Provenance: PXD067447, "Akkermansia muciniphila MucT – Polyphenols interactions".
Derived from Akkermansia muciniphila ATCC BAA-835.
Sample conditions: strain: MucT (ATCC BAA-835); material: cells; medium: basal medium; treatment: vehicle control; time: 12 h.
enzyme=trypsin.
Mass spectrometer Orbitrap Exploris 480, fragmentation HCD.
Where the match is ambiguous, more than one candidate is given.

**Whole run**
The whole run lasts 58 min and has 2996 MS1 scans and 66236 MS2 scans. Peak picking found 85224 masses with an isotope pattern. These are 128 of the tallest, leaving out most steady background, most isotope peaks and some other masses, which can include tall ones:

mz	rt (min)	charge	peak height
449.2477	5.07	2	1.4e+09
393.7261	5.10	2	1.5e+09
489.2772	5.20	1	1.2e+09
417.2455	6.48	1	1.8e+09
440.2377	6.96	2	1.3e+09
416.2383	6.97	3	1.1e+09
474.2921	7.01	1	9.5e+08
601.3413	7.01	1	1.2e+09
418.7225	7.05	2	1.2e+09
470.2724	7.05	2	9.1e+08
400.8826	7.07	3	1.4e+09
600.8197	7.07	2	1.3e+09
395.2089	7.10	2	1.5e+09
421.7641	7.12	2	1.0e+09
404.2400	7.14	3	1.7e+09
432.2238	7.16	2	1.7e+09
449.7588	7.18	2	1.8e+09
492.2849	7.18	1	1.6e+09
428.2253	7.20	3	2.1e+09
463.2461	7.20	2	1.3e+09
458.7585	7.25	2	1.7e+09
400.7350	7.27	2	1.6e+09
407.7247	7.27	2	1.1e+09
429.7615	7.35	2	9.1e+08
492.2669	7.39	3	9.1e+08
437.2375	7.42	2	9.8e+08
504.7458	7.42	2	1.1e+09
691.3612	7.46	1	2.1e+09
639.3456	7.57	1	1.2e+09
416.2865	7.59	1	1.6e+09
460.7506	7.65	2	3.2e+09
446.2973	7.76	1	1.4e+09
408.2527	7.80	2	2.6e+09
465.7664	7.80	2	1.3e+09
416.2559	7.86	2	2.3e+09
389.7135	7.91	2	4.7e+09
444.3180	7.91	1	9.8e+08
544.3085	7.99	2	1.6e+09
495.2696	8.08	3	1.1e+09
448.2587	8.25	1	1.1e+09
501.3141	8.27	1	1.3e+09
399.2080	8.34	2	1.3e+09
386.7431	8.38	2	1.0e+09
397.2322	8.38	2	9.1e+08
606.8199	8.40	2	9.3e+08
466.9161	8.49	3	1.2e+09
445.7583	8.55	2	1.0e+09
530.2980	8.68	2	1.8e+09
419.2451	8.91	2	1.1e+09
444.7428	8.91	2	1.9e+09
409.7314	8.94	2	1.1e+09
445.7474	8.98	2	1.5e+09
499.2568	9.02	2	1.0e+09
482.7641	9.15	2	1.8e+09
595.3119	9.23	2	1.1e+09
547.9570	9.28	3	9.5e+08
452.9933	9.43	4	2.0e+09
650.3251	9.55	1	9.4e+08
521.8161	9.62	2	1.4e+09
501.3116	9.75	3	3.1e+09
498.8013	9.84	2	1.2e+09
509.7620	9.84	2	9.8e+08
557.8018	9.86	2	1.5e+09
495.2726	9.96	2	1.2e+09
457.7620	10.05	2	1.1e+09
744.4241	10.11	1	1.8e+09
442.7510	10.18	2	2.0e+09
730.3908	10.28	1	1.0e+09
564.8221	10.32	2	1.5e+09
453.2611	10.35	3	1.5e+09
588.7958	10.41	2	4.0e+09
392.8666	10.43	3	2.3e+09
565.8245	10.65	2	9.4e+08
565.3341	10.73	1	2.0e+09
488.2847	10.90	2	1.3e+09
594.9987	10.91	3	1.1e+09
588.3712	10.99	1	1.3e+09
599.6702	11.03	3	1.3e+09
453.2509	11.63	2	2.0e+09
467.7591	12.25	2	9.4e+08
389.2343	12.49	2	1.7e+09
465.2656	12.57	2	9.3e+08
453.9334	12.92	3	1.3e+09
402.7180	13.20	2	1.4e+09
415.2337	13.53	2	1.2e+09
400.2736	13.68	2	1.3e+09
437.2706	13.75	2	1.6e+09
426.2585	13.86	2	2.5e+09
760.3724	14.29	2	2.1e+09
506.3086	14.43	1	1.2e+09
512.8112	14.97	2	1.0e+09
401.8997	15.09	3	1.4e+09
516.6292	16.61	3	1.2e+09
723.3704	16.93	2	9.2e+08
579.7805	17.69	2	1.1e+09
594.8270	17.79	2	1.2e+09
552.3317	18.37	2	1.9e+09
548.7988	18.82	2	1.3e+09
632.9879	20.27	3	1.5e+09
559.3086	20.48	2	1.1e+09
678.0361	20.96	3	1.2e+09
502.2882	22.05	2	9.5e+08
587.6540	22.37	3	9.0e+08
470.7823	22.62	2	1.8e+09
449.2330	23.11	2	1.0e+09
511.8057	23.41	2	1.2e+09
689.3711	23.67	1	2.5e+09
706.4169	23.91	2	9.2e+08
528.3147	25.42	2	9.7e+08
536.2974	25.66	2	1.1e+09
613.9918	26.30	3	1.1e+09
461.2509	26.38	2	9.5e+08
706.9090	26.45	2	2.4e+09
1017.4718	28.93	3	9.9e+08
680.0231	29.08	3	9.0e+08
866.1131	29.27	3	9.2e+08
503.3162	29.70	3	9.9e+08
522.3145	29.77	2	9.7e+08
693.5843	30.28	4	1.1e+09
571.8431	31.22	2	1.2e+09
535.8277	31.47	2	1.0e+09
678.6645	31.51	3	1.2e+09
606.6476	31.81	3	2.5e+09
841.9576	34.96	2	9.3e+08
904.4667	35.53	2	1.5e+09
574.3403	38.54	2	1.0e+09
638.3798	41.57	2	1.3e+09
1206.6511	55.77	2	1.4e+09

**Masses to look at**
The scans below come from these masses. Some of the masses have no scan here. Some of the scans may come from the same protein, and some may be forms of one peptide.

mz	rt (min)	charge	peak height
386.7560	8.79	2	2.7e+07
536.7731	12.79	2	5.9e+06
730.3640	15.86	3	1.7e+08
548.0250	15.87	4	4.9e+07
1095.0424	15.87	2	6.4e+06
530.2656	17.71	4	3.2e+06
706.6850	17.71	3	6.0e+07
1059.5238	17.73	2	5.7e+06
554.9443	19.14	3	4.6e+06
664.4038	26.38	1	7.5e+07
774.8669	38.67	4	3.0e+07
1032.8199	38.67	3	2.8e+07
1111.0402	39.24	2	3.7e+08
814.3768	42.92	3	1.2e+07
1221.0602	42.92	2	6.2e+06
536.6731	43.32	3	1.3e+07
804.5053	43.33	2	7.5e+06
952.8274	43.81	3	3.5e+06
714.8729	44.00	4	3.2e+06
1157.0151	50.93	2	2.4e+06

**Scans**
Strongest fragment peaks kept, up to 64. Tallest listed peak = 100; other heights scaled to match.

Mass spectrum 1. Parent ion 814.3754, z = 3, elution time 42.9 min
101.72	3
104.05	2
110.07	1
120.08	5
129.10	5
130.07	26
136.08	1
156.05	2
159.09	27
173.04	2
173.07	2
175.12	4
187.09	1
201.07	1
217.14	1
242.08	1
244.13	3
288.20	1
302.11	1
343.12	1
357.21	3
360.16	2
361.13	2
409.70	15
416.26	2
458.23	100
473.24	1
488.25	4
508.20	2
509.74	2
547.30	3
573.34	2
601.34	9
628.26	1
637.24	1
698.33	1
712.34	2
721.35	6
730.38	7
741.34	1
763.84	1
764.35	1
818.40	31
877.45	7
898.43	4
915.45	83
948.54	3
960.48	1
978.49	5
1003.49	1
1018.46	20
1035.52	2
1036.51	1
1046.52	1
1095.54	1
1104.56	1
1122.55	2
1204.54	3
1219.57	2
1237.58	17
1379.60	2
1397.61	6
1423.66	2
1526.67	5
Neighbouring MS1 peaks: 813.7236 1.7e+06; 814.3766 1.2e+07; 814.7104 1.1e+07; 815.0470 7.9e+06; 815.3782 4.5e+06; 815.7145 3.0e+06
Peak identities: 175.12 is y1 +R, 288.20 is y2 +L, 416.26 is y3 +Q, 547.30 is y4 +M, 721.35 is y5 +C[+71.0371], 818.40 is y6 +P, 409.70 is y6++, 915.45 is y7 +P, 458.23 is y7++, 1018.46 is y8 +C, 509.74 is y8++, 1204.54 is y9 +W, 244.13 is b2 +KD, 357.21 is b3 +L, 488.25 is b4 +M, 601.34 is b5 +I, 730.38 is b6 +E, 877.45 is b7 +F, 978.49 is b8 +T, 1035.52 is b9 +G, 1122.55 is b10 +S, 1237.58 is b11 +D, 1423.66 is b12 +W, 1526.67 is b13 +C, 763.84 is b13++, 898.43 is y7-NH3, 960.48 is b8-H2O, 1219.57 is b11-H2O, 573.34 is a5, 173.07 is CP-CO internal, 201.07 is CP internal, 302.11 is DW internal, 360.16 is DLM internal, 473.24 is DLMI internal, 628.26 is PPC[+71.0371]MQ internal, 741.34 is PPC[+71.0371]MQL internal, 104.05 is imm M, 120.08 is imm F, 159.09 is imm W
Peptide call: KDLMIEFTGSDWCPPC[+71.0371]MQLR
Confidence: 90%
Lower-ranked matches: none
Source protein: Thioredoxin domain (Amuc_0147, B2ULU7)

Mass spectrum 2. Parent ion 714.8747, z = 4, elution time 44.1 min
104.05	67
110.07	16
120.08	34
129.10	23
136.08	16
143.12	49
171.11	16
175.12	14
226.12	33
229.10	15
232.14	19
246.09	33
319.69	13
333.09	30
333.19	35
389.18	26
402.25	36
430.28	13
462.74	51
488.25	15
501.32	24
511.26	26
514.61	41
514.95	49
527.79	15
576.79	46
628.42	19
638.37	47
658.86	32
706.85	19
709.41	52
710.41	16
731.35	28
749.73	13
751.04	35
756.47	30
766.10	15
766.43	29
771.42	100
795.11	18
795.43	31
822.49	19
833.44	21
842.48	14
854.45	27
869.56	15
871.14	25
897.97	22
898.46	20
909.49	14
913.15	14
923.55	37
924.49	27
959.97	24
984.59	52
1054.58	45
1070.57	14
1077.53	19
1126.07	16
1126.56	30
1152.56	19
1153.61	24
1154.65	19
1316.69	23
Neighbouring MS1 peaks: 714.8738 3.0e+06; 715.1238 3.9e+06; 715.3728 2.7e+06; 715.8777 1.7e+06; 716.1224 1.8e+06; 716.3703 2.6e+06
Peak identities: 175.12 is y1 +R, 430.28 is y4 +AAL, 501.32 is y5 +A, 638.37 is y6 +H, 319.69 is y6++, 709.41 is y7 +A, 822.49 is y8 +L, 923.55 is y9 +T, 1054.58 is y10 +M, 527.79 is y10++, 1316.69 is y12 +YV, 658.86 is y12++, 771.42 is y14++ +PQ, 514.61 is y14+++, 766.10 is y21+++, 795.11 is y22+++ +S, 871.14 is y24+++ +NN, 246.09 is b2 +MN, 706.85 is b13++, 389.18 is PQY internal, 488.25 is PQYV internal, 104.05 is imm M, 110.07 is imm H, 136.08 is imm Y, 514.95 is y14+++ M+1, 766.43 is y21+++ M+1
Peptide call: MNNNSSSTRLPIPQYVMTLAHAAALR
Confidence: 99%
Lower-ranked matches: none
Source protein: CMP/dCMP deaminase zinc-binding (Amuc_0340, B2UMX3)
Looks chimeric with: DCGGIDLQILGIGR, charge 2, m/z 715.38; its peaks: 232.14 is y2, 333.09 is b4, 402.25 is y4, 628.42 is y6, 756.47 is y7, 869.56 is y8, 984.59 is y9

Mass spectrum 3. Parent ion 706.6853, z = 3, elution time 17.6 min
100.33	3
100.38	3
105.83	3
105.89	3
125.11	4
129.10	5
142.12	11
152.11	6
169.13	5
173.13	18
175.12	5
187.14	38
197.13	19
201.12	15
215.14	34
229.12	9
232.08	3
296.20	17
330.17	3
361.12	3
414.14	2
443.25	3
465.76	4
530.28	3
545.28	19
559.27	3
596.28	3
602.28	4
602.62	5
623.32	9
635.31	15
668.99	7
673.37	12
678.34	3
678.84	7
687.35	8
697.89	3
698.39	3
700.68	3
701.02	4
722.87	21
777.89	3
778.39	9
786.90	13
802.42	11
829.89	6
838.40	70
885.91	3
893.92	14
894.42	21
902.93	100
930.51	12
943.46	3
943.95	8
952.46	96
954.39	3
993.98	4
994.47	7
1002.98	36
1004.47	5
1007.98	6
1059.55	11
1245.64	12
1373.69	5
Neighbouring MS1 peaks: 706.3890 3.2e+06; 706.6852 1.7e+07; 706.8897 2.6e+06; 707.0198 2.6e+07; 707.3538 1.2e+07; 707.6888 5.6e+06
Peak identities: 175.12 is y1 +R, 545.28 is y5, 673.37 is y6 +K, 802.42 is y7 +E, 930.51 is y8 +K, 465.76 is y8++, 1059.55 is y9 +E, 530.28 is y9++, 1245.64 is y10 +W, 623.32 is y10++, 1373.69 is y11 +Q, 687.35 is y11++, 722.87 is y12++ +A, 786.90 is y13++ +Q, 838.40 is y14++ +C, 902.93 is y15++ +E, 602.28 is y15+++, 952.46 is y16++ +V, 635.31 is y16+++, 1002.98 is y17++ +T, 668.99 is y17+++, 215.14 is b2 +LT, 443.25 is b4 +VE, 678.34 is y11-H2O++, 678.84 is y11-NH3++, 777.89 is y13-H2O++, 829.89 is y14-NH3++, 893.92 is y15-H2O++, 894.42 is y15-NH3++, 943.46 is y16-H2O++, 943.95 is y16-NH3++, 993.98 is y17-H2O++, 994.47 is y17-NH3++, 197.13 is b2-H2O, 296.20 is b3-H2O, 778.39 is b13-H2O++, 187.14 is a2, 700.68 is p-H2O+++, 701.02 is p-NH3+++, 173.13 is TV-CO internal, 201.12 is TV internal, 229.12 is VE internal, 232.08 is CQ internal, 330.17 is TVE internal, 361.12 is ECQ internal, 602.62 is y15+++ M+1
Peptide call: LTVECQAQWEKEKGQNAR
Confidence: 99%
Lower-ranked matches: none
Source protein: Molecular chaperone DnaK (CXT95_01490, A0AAX0WNB7)

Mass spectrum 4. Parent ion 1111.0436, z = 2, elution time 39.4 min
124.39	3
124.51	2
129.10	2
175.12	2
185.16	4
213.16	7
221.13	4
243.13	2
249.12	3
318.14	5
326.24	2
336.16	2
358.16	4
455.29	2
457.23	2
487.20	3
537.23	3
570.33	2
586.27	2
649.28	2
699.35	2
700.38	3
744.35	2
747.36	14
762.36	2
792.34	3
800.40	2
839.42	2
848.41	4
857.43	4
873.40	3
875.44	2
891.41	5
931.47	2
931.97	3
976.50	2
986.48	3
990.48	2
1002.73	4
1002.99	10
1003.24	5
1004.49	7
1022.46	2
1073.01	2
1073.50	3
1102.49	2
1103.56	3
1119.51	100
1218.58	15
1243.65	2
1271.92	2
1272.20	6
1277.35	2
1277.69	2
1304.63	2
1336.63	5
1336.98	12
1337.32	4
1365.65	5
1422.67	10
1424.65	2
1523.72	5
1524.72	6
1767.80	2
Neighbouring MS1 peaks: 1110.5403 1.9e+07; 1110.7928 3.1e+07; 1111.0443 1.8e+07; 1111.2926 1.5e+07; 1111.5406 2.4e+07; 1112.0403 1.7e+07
Peak identities: no ion series assigned
Peptide call: unidentified

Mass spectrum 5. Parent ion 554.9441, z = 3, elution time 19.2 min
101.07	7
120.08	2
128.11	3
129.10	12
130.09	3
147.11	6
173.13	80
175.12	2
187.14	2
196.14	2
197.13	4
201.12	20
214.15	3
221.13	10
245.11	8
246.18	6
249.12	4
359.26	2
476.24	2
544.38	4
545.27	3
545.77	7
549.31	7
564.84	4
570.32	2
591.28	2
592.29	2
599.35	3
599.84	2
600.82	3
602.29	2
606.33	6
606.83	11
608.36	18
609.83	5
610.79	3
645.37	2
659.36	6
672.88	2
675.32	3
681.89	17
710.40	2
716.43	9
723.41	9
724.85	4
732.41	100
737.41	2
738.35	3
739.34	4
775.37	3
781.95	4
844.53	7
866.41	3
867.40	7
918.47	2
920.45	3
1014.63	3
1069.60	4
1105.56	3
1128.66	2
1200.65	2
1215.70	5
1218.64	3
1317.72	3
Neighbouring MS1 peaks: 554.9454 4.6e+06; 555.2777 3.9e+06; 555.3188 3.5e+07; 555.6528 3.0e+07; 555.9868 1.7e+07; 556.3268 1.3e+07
Peak identities: 147.11 is y1 +K, 918.47 is y7, 610.79 is y9++ +C[+71.0371]Q, 675.32 is y10++ +E, 724.85 is y11++ +V, 775.37 is y12++ +T, 129.10 is y1-H2O, 130.09 is y1-NH3, 197.13 is b2-H2O, 187.14 is a2, 101.07 is imm Q
Peptide call: LTVEC[+71.0371]QAQWEKEK
Confidence: 35%
Lower-ranked matches: none
Source protein: Molecular chaperone DnaK (CXT95_01490, A0AAX0WNB7), if the peptide is right

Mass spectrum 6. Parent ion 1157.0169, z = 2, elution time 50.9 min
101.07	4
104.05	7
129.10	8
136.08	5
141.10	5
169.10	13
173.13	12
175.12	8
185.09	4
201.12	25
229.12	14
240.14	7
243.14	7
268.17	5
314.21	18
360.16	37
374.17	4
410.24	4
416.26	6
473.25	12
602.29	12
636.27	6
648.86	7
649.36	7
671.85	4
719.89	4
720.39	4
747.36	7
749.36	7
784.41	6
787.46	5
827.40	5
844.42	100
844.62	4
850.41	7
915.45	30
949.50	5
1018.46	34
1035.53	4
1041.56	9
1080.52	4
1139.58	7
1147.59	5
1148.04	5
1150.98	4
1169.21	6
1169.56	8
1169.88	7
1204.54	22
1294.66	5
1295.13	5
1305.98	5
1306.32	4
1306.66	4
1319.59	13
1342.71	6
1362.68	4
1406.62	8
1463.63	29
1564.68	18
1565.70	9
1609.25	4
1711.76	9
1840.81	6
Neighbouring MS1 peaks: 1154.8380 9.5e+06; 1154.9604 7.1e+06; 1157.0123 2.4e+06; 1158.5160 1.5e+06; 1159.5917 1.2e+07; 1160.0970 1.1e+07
Against scan 1, this peptide measures about 128.09 Da lighter. The peaks in common include scan 1's y1, y3, y8 and y9. Moved by the same mass: scan 1's b5 to 473.25 (b4 here), b6 to 602.29 (b5 here), b7 to 749.36 (b6 here), b8 to 850.41 (b7 here).
Peak identities: 175.12 is y1 +R, 416.26 is y3 +QL, 747.36 is y6 +PCM, 844.42 is y7 +P, 1018.46 is y8 +C[+71.0371], 1204.54 is y9 +W, 1319.59 is y10 +D, 1406.62 is y11 +S, 1463.63 is y12 +G, 1564.68 is y13 +T, 1711.76 is y14 +F, 1840.81 is y15 +E, 229.12 is b2 +DL, 360.16 is b3 +M, 473.25 is b4 +I, 602.29 is b5 +E, 749.36 is b6 +F, 850.41 is b7 +T, 827.40 is y7-NH3, 201.12 is a2, 243.14 is IE internal, 374.17 is MIE internal, 101.07 is imm Q, 104.05 is imm M
Peptide call: DLMIEFTGSDWC[+71.0371]PPCMQLR
Confidence: 75%
Lower-ranked matches: none
Source protein: Thioredoxin domain (Amuc_0147, B2ULU7), if the peptide is right

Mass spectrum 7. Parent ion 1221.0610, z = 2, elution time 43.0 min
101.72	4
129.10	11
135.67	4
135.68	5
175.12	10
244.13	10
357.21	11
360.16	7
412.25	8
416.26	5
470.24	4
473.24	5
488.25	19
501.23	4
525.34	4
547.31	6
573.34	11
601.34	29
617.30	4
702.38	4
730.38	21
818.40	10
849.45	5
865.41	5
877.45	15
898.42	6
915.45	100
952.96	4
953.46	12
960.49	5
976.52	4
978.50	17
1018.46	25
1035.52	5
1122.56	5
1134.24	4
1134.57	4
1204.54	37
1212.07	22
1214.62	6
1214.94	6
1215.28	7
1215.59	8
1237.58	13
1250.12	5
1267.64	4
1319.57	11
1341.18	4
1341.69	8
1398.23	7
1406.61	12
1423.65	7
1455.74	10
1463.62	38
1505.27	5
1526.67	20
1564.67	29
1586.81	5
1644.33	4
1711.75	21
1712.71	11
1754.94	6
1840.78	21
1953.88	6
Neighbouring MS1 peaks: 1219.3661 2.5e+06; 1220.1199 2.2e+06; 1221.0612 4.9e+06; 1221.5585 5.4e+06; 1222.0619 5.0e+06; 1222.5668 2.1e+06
The same neutral mass as scan 1, at another charge and at about the same time. The peaks in common include that scan's b13, y1, y3, y4, y6, y7, y8 and y9.
Peak identities: 175.12 is y1 +R, 416.26 is y3 +QL, 547.31 is y4 +M, 818.40 is y6 +PC[+71.0371], 915.45 is y7 +P, 1018.46 is y8 +C, 1204.54 is y9 +W, 1319.57 is y10 +D, 1406.61 is y11 +S, 1463.62 is y12 +G, 1564.67 is y13 +T, 1711.75 is y14 +F, 1840.78 is y15 +E, 1953.88 is y16 +I, 244.13 is b2 +KD, 357.21 is b3 +L, 488.25 is b4 +M, 601.34 is b5 +I, 730.38 is b6 +E, 877.45 is b7 +F, 978.50 is b8 +T, 1035.52 is b9 +G, 1122.56 is b10 +S, 1237.58 is b11 +D, 1423.65 is b12 +W, 1526.67 is b13 +C, 898.42 is y7-NH3, 470.24 is b4-H2O, 960.49 is b8-H2O, 573.34 is a5, 702.38 is a6, 1212.07 is p-H2O++, 360.16 is DLM internal, 473.24 is DLMI internal
Peptide call: KDLMIEFTGSDWCPPC[+71.0371]MQLR
Confidence: 75%
Lower-ranked matches: none
Source protein: Thioredoxin domain (Amuc_0147, B2ULU7), if the peptide is right

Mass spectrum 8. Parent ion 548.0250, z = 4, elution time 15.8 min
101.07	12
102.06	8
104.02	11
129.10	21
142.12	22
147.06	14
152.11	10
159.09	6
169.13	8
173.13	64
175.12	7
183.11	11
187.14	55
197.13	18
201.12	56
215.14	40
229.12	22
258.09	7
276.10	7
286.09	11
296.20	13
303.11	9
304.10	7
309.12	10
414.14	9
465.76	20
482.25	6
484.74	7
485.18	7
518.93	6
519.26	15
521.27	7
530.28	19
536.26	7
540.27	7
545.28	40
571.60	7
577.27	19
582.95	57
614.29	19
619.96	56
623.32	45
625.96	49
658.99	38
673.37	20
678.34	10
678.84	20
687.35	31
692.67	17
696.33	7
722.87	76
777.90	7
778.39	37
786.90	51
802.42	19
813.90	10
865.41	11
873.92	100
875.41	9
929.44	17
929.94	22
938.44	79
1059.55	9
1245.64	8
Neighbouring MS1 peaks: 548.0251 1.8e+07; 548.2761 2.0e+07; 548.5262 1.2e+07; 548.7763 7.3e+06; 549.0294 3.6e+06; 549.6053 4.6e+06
Relative to scan 3, the neutral mass is about 71.04 Da heavier. Shared peaks include that scan's y8++, y9, y9++, y10, y10++, y11++, y12++ and y13++. Moved by the same mass, divided by the ion's charge: that scan's y14++ to 873.92, y15++ to 938.44, y15+++ to 625.96, y16+++ to 658.99, y17+++ to 692.67.
Peak identities: 175.12 is y1 +R, 545.28 is y5, 673.37 is y6 +K, 802.42 is y7 +E, 465.76 is y8++ +K, 1059.55 is y9 +E, 530.28 is y9++, 1245.64 is y10 +W, 623.32 is y10++, 687.35 is y11++ +Q, 722.87 is y12++ +A, 482.25 is y12+++, 786.90 is y13++ +Q, 873.92 is y14++ +C[+71.0371], 582.95 is y14+++, 938.44 is y15++ +E, 625.96 is y15+++, 658.99 is y16+++ +V, 692.67 is y17+++ +T, 215.14 is b2 +LT, 521.27 is y9-H2O++, 678.34 is y11-H2O++, 678.84 is y11-NH3++, 777.90 is y13-H2O++, 778.39 is y13-NH3++, 865.41 is y14-NH3++, 929.44 is y15-H2O++, 929.94 is y15-NH3++, 197.13 is b2-H2O, 296.20 is b3-H2O, 813.90 is b13-H2O++, 187.14 is a2, 173.13 is TV-CO internal, 183.11 is TV-H2O internal, 201.12 is TV internal, 229.12 is VE internal, 276.10 is EC[+71.0371]-CO internal, 286.09 is EC[+71.0371]-H2O internal, 303.11 is C[+71.0371]Q internal, 304.10 is EC[+71.0371] internal, 101.07 is imm Q, 102.06 is imm E, 159.09 is imm W
Peptide call: LTVEC[+71.0371]QAQWEKEKGQNAR
Confidence: 90%
Lower-ranked matches: none
Source protein: Molecular chaperone DnaK (CXT95_01490, A0AAX0WNB7)

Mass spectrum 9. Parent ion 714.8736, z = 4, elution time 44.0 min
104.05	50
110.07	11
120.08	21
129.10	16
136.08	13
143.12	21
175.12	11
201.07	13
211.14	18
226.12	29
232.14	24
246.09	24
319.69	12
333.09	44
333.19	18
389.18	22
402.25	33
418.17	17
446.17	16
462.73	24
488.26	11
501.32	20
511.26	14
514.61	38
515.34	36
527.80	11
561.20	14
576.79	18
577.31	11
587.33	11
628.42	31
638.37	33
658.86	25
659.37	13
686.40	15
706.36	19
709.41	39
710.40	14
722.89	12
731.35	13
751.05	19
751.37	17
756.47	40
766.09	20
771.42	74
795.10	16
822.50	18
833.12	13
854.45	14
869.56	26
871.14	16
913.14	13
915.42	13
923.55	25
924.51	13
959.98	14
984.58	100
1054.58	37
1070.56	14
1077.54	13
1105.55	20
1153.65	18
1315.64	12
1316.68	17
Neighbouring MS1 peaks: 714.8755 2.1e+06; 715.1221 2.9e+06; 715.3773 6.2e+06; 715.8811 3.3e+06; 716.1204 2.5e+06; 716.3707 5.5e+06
The same precursor as scan 2 and at about the same time. The peaks in common include that scan's y10, y10++, y12++, y14++, y14+++, y21+++, y22+++ and y24+++.
Peak identities: 175.12 is y1 +R, 501.32 is y5, 638.37 is y6 +H, 319.69 is y6++, 709.41 is y7 +A, 822.50 is y8 +L, 923.55 is y9 +T, 1054.58 is y10 +M, 527.80 is y10++, 1153.65 is y11 +V, 658.86 is y12++ +Y, 722.89 is y13++ +Q, 771.42 is y14++ +P, 514.61 is y14+++, 766.09 is y21+++, 795.10 is y22+++ +S, 833.12 is y23+++ +N, 871.14 is y24+++ +N, 246.09 is b2 +MN, 561.20 is b5 +NNS, 1315.64 is b12, 924.51 is y17-NH3++, 211.14 is LP internal, 226.12 is PQ internal, 389.18 is PQY internal, 104.05 is imm M, 110.07 is imm H, 136.08 is imm Y
Peptide call: MNNNSSSTRLPIPQYVMTLAHAAALR
Confidence: 99%
Lower-ranked matches: none
Source protein: CMP/dCMP deaminase zinc-binding (Amuc_0340, B2UMX3)
Looks chimeric with: DCGGIDLQILGIGR, charge 2, m/z 715.38; its peaks: 232.14 is y2, 333.09 is b4, 402.25 is y4, 446.17 is b5, 628.42 is y6, 756.47 is y7, 869.56 is y8, 915.42 is b9, 984.58 is y9

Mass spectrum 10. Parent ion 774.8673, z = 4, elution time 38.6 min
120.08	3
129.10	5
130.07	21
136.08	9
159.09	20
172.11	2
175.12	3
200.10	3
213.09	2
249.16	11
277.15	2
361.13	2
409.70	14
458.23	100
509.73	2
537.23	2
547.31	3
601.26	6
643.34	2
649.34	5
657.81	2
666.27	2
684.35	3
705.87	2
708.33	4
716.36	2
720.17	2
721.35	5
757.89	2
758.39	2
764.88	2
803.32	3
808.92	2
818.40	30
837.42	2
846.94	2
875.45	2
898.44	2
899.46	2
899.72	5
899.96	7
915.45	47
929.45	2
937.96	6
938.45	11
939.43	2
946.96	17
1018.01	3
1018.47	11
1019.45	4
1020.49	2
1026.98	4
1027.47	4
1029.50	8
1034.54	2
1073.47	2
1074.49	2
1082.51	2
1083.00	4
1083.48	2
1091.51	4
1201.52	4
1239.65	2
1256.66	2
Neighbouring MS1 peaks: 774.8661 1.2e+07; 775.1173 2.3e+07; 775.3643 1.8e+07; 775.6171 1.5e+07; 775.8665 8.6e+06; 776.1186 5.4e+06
Peak identities: 175.12 is y1 +R, 547.31 is y4 +MQL, 721.35 is y5 +C[+71.0371], 818.40 is y6 +P, 409.70 is y6++, 915.45 is y7 +P, 458.23 is y7++, 1018.47 is y8 +C, 509.73 is y8++, 200.10 is b2 +QA, 899.46 is b8, 1256.66 is b11 +LMI, 946.96 is b17++, 898.44 is y7-NH3, 684.35 is b12-H2O++, 757.89 is b13-H2O++, 837.42 is b15-NH3++, 937.96 is b17-H2O++, 938.45 is b17-NH3++, 172.11 is a2, 120.08 is imm F, 159.09 is imm W, 758.39 is b13-H2O++ M+1
Peptide call: QAAEQKKDLMIEFTGSDWCPPC[+71.0371]MQLR
Confidence: 40%
Lower-ranked matches: none
Source protein: Thioredoxin domain (Amuc_0147, B2ULU7), if the peptide is right

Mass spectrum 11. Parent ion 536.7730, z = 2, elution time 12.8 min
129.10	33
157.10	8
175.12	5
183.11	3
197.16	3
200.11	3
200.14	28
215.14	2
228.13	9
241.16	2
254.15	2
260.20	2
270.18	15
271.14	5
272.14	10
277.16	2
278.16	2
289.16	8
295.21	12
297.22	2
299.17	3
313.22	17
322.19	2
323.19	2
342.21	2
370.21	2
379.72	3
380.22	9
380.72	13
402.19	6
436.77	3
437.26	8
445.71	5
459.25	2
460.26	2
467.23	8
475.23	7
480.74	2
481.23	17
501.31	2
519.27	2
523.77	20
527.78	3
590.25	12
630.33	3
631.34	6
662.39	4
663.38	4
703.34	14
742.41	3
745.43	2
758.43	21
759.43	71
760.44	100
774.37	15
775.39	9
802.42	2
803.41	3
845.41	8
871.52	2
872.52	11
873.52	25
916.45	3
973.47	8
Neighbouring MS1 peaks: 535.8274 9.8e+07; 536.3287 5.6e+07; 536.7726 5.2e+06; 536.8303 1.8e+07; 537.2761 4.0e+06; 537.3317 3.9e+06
Peak identities: 175.12 is y1 +R, 289.16 is y2 +N, 475.23 is y4 +AD, 590.25 is y5 +D, 703.34 is y6 +L, 774.37 is y7 +A, 845.41 is y8 +A, 916.45 is y9 +A, 973.47 is y10 +G, 157.10 is b2 +VG, 228.13 is b3 +A, 299.17 is b4 +A, 370.21 is b5 +A, 272.14 is y2-NH3, 129.10 is a2, 200.14 is a3, 342.21 is a5, 271.14 is GAAA internal
Peptide call: VGAAALDADNR
Confidence: 99%
Lower-ranked matches: none
Source protein: CMP/dCMP deaminase zinc-binding (Amuc_0340, B2UMX3)

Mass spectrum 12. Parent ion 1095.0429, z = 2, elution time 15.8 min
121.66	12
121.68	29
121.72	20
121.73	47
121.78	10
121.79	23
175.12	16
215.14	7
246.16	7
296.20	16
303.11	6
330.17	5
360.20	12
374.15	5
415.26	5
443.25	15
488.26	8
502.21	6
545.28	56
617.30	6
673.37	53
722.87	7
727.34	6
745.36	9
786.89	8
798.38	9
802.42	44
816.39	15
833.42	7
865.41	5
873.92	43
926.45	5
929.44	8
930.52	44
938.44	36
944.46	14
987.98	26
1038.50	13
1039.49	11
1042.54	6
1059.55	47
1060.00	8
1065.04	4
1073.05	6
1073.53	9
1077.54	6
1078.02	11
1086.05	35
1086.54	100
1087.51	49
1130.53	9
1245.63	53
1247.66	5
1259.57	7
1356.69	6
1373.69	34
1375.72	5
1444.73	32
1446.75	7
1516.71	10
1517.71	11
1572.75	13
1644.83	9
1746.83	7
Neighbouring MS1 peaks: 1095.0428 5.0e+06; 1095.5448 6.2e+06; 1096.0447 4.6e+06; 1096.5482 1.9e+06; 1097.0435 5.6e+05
Same neutral mass as scan 8, at another charge and at about the same time. Shared peaks include that scan's y6, y7, y9, y10, y12++, y13++, y14++ and y15++.
Peak identities: 175.12 is y1 +R, 246.16 is y2 +A, 360.20 is y3 +N, 488.26 is y4 +Q, 545.28 is y5 +G, 673.37 is y6 +K, 802.42 is y7 +E, 930.52 is y8 +K, 1059.55 is y9 +E, 1245.63 is y10 +W, 1373.69 is y11 +Q, 1444.73 is y12 +A, 722.87 is y12++, 786.89 is y13++ +Q, 1746.83 is y14 +C[+71.0371], 873.92 is y14++, 938.44 is y15++ +E, 987.98 is y16++ +V, 1038.50 is y17++ +T, 215.14 is b2 +LT, 443.25 is b4 +VE, 617.30 is b5 +C[+71.0371], 745.36 is b6 +Q, 816.39 is b7 +A, 944.46 is b8 +Q, 1130.53 is b9 +W, 1259.57 is b10 +E, 1516.71 is b12 +KE, 1042.54 is y9-NH3, 865.41 is y14-NH3++, 929.44 is y15-H2O++, 296.20 is b3-H2O, 727.34 is b6-H2O, 798.38 is b7-H2O, 415.26 is a4, 1086.54 is p-NH3++, 303.11 is C[+71.0371]Q internal, 330.17 is TVE internal, 374.15 is C[+71.0371]QA internal, 502.21 is C[+71.0371]QAQ internal, 1517.71 is b12 M+1
Peptide call: LTVEC[+71.0371]QAQWEKEKGQNAR
Confidence: 90%
Lower-ranked matches: none
Source protein: Molecular chaperone DnaK (CXT95_01490, A0AAX0WNB7)

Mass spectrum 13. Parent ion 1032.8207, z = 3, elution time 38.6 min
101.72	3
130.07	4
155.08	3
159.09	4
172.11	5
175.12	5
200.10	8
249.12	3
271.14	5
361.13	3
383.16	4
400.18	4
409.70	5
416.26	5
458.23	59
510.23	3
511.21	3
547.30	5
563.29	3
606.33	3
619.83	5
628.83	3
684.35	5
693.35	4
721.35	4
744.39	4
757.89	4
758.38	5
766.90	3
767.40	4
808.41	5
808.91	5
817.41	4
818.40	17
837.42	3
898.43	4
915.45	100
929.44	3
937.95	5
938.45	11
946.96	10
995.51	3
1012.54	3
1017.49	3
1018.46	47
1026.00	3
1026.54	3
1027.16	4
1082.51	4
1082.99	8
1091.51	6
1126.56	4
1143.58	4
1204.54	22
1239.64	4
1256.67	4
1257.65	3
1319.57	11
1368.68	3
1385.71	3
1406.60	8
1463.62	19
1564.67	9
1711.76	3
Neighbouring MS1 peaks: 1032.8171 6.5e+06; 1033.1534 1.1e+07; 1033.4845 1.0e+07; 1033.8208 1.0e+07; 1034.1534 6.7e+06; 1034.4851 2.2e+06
Compared with scan 1, the neutral mass is about 655.34 Da heavier. The peaks in common include scan 1's y4, y5, y6, y6++, y7, y7++, y8 and y9. Shifted by that mass, divided by the ion's charge: that scan's b3 to 1012.54 (b9 here), b4 to 1143.58 (b10 here), b5 to 1256.67 (b11 here), b6 to 1385.71 (b12 here), b13++ to 1091.51 (b19++ here).
Peak identities: 175.12 is y1 +R, 416.26 is y3 +QL, 547.30 is y4 +M, 721.35 is y5 +C[+71.0371], 818.40 is y6 +P, 409.70 is y6++, 915.45 is y7 +P, 458.23 is y7++, 1018.46 is y8 +C, 1204.54 is y9 +W, 1319.57 is y10 +D, 1406.60 is y11 +S, 1463.62 is y12 +G, 1564.67 is y13 +T, 200.10 is b2 +QA, 271.14 is b3 +A, 400.18 is b4 +E, 1012.54 is b9, 1143.58 is b10 +M, 1256.67 is b11 +I, 628.83 is b11++, 1385.71 is b12 +E, 693.35 is b12++, 766.90 is b13++ +F, 817.41 is b14++ +T, 946.96 is b17++ +GSD, 1091.51 is b19++ +WC, 898.43 is y7-NH3, 383.16 is b4-NH3, 510.23 is b5-H2O, 511.21 is b5-NH3, 1126.56 is b10-NH3, 563.29 is b10-H2O++, 1239.64 is b11-NH3, 619.83 is b11-H2O++, 1368.68 is b12-NH3, 684.35 is b12-H2O++, 757.89 is b13-H2O++, 758.38 is b13-NH3++, 808.41 is b14-H2O++, 808.91 is b14-NH3++, 837.42 is b15-NH3++, 937.95 is b17-H2O++, 938.45 is b17-NH3++, 1082.99 is b19-NH3++, 172.11 is a2, 249.12 is FT internal, 361.13 is TGSD internal, 159.09 is imm W, 767.40 is b13++ M+1
Peptide call: QAAEQKKDLMIEFTGSDWCPPC[+71.0371]MQLR
Confidence: 90%
Lower-ranked matches: none
Source protein: Thioredoxin domain (Amuc_0147, B2ULU7)

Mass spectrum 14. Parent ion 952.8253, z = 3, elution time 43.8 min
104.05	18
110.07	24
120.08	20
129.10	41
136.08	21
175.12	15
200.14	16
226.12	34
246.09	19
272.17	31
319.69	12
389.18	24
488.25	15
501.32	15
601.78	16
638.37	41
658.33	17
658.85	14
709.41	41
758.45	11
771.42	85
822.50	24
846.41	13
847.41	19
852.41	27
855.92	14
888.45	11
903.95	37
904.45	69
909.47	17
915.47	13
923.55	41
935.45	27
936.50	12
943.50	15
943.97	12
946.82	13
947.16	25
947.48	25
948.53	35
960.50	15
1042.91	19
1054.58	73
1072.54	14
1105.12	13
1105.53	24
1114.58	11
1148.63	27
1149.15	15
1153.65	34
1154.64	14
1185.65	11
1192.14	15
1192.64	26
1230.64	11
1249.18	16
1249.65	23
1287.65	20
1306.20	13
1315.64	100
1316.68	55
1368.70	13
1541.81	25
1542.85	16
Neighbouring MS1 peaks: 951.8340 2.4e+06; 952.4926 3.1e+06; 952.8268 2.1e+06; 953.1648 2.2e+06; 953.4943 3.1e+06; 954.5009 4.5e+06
Same neutral mass as scan 9, at another charge and at about the same time. The peaks in common include that scan's y6++, y7, y8, y9, y10, y11, y12++ and y14++.
Peak identities: 175.12 is y1 +R, 501.32 is y5, 638.37 is y6 +H, 319.69 is y6++, 709.41 is y7 +A, 822.50 is y8 +L, 923.55 is y9 +T, 1054.58 is y10 +M, 1153.65 is y11 +V, 658.85 is y12++ +Y, 1541.81 is y14 +PQ, 771.42 is y14++, 1105.12 is y20++, 1148.63 is y21++ +S, 1192.14 is y22++ +S, 1249.18 is y23++ +N, 1306.20 is y24++ +N, 246.09 is b2 +MN, 1105.53 is b10, 601.78 is b11++ +P, 1315.64 is b12 +I, 658.33 is b12++, 852.41 is b15++ +PQY, 1287.65 is a12, 946.82 is p-H2O+++, 947.16 is p-NH3+++, 226.12 is PQ internal, 389.18 is PQY internal, 488.25 is PQYV internal, 104.05 is imm M, 110.07 is imm H, 136.08 is imm Y, 1192.64 is y22++ M+1
Peptide call: MNNNSSSTRLPIPQYVMTLAHAAALR
Confidence: 99%
Lower-ranked matches: none
Source protein: CMP/dCMP deaminase zinc-binding (Amuc_0340, B2UMX3)

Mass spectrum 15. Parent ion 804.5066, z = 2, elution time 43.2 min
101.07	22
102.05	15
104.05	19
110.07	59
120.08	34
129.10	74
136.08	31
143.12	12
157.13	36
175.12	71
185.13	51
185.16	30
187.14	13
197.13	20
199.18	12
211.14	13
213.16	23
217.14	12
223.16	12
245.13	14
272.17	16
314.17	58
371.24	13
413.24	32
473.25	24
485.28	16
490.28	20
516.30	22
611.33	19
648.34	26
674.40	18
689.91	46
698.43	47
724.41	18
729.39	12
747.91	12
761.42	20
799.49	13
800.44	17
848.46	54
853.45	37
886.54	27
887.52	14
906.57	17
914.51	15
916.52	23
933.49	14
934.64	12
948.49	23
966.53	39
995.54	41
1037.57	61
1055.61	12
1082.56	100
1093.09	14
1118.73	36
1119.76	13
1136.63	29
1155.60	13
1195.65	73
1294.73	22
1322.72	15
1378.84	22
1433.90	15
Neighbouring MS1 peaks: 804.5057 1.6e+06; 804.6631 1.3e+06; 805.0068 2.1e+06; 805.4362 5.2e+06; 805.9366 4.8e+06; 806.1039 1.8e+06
Peak identities: 175.12 is y1 +R, 490.28 is y4 +PFA, 674.40 is y6 +AI, 916.52 is y8 +LE, 698.43 is y12++, 213.16 is b2 +VI, 1118.73 is b10, 1433.90 is b13 +PFA, 473.25 is y4-NH3, 1055.61 is y9-NH3, 1378.84 is y12-NH3, 689.91 is y12-NH3++, 185.16 is a2, 102.05 is imm E, 120.08 is imm F
Peptide call: VIPILRLEAIPFAR
Confidence: 90%
Lower-ranked matches: none
Source protein: Molecular chaperone DnaK (CXT95_01490, A0AAX0WNB7)
Looks chimeric with: ALEVLSFSIYNPVR, charge 2, m/z 804.44; its peaks: 185.13 is b2, 314.17 is b3, 371.24 is y3, 413.24 is b4, 485.28 is y4, 848.46 is y7, 1082.56 is y9, 1195.65 is y10

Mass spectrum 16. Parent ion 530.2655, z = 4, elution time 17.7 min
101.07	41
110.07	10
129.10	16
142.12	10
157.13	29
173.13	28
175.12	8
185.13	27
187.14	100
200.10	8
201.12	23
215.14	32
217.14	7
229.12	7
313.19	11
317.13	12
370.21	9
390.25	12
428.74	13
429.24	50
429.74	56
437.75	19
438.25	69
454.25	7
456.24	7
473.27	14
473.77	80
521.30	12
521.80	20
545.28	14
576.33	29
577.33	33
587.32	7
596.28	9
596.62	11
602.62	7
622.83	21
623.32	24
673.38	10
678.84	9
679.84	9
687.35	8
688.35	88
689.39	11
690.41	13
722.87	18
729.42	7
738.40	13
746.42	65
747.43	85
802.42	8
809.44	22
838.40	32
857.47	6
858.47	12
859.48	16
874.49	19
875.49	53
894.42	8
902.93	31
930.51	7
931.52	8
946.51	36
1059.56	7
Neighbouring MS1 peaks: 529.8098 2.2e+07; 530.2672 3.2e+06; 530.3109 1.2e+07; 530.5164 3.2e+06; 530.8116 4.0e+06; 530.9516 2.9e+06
Same neutral mass as scan 3, at another charge and at about the same time. The peaks in common include scan 3's y7, y8, y9, y10++, y11++, y12++, y14++ and y15++.
Peak identities: 175.12 is y1 +R, 545.28 is y5, 673.38 is y6 +K, 802.42 is y7 +E, 930.51 is y8 +K, 1059.56 is y9 +E, 623.32 is y10++ +W, 687.35 is y11++ +Q, 722.87 is y12++ +A, 838.40 is y14++ +CQ, 902.93 is y15++ +E, 215.14 is b2 +LT, 678.84 is y11-NH3++, 894.42 is y15-NH3++, 187.14 is a2, 101.07 is imm Q, 931.52 is y8 M+1
Peptide call: LTVECQAQWEKEKGQNAR
Confidence: 99%
Lower-ranked matches: none
Source protein: Molecular chaperone DnaK (CXT95_01490, A0AAX0WNB7)
Looks chimeric with: LAQGLWSRK, charge 2, m/z 529.81; its peaks: 185.13 is b2, 313.19 is b3, 370.21 is b4, 390.25 is y3, 576.33 is y4, 874.49 is y7

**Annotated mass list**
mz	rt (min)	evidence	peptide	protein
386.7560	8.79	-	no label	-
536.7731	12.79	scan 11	VGAAALDADNR	CMP/dCMP deaminase zinc-binding (B2UMX3)
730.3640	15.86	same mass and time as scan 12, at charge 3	LTVEC[+71.0371]QAQWEKEKGQNAR	Molecular chaperone DnaK (A0AAX0WNB7)
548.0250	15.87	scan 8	LTVEC[+71.0371]QAQWEKEKGQNAR	Molecular chaperone DnaK (A0AAX0WNB7)
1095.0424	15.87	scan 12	LTVEC[+71.0371]QAQWEKEKGQNAR	Molecular chaperone DnaK (A0AAX0WNB7)
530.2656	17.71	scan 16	LTVECQAQWEKEKGQNAR	Molecular chaperone DnaK (A0AAX0WNB7)
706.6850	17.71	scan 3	LTVECQAQWEKEKGQNAR	Molecular chaperone DnaK (A0AAX0WNB7)
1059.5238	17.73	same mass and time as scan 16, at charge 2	LTVECQAQWEKEKGQNAR	Molecular chaperone DnaK (A0AAX0WNB7)
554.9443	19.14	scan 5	LTVEC[+71.0371]QAQWEKEK (only a guess)	Molecular chaperone DnaK (A0AAX0WNB7), if the peptide is right
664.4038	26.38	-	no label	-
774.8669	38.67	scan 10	QAAEQKKDLMIEFTGSDWCPPC[+71.0371]MQLR (only a guess)	Thioredoxin domain (B2ULU7), if the peptide is right
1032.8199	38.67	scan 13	QAAEQKKDLMIEFTGSDWCPPC[+71.0371]MQLR	Thioredoxin domain (B2ULU7)
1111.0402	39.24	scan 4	no label	-
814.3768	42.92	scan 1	KDLMIEFTGSDWCPPC[+71.0371]MQLR	Thioredoxin domain (B2ULU7)
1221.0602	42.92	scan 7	KDLMIEFTGSDWCPPC[+71.0371]MQLR (uncertain)	Thioredoxin domain (B2ULU7), if the peptide is right
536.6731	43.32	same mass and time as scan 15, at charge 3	VIPILRLEAIPFAR	Molecular chaperone DnaK (A0AAX0WNB7)
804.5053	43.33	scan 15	VIPILRLEAIPFAR	Molecular chaperone DnaK (A0AAX0WNB7)
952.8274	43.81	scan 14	MNNNSSSTRLPIPQYVMTLAHAAALR	CMP/dCMP deaminase zinc-binding (B2UMX3)
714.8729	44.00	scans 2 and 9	MNNNSSSTRLPIPQYVMTLAHAAALR	CMP/dCMP deaminase zinc-binding (B2UMX3)
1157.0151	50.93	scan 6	DLMIEFTGSDWC[+71.0371]PPCMQLR (uncertain)	Thioredoxin domain (B2ULU7), if the peptide is right

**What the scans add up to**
- Scans 1 and 13: 2 peptides of Thioredoxin domain (Amuc_0147, B2ULU7). These scans cover residues 33-58 of its 321 residues. Scans 6, 7 and 10 may belong here too.
- Scans 2, 9, 11 and 14: 2 peptides of CMP/dCMP deaminase zinc-binding (Amuc_0340, B2UMX3). These scans cover residues 1-26 and 34-44 of its 155 residues.
- Scans 3, 8, 12, 15 and 16: 2 peptides of Molecular chaperone DnaK (CXT95_01490, A0AAX0WNB7). These scans cover residues 216-247 of its 274 residues. Scan 5 may belong here too.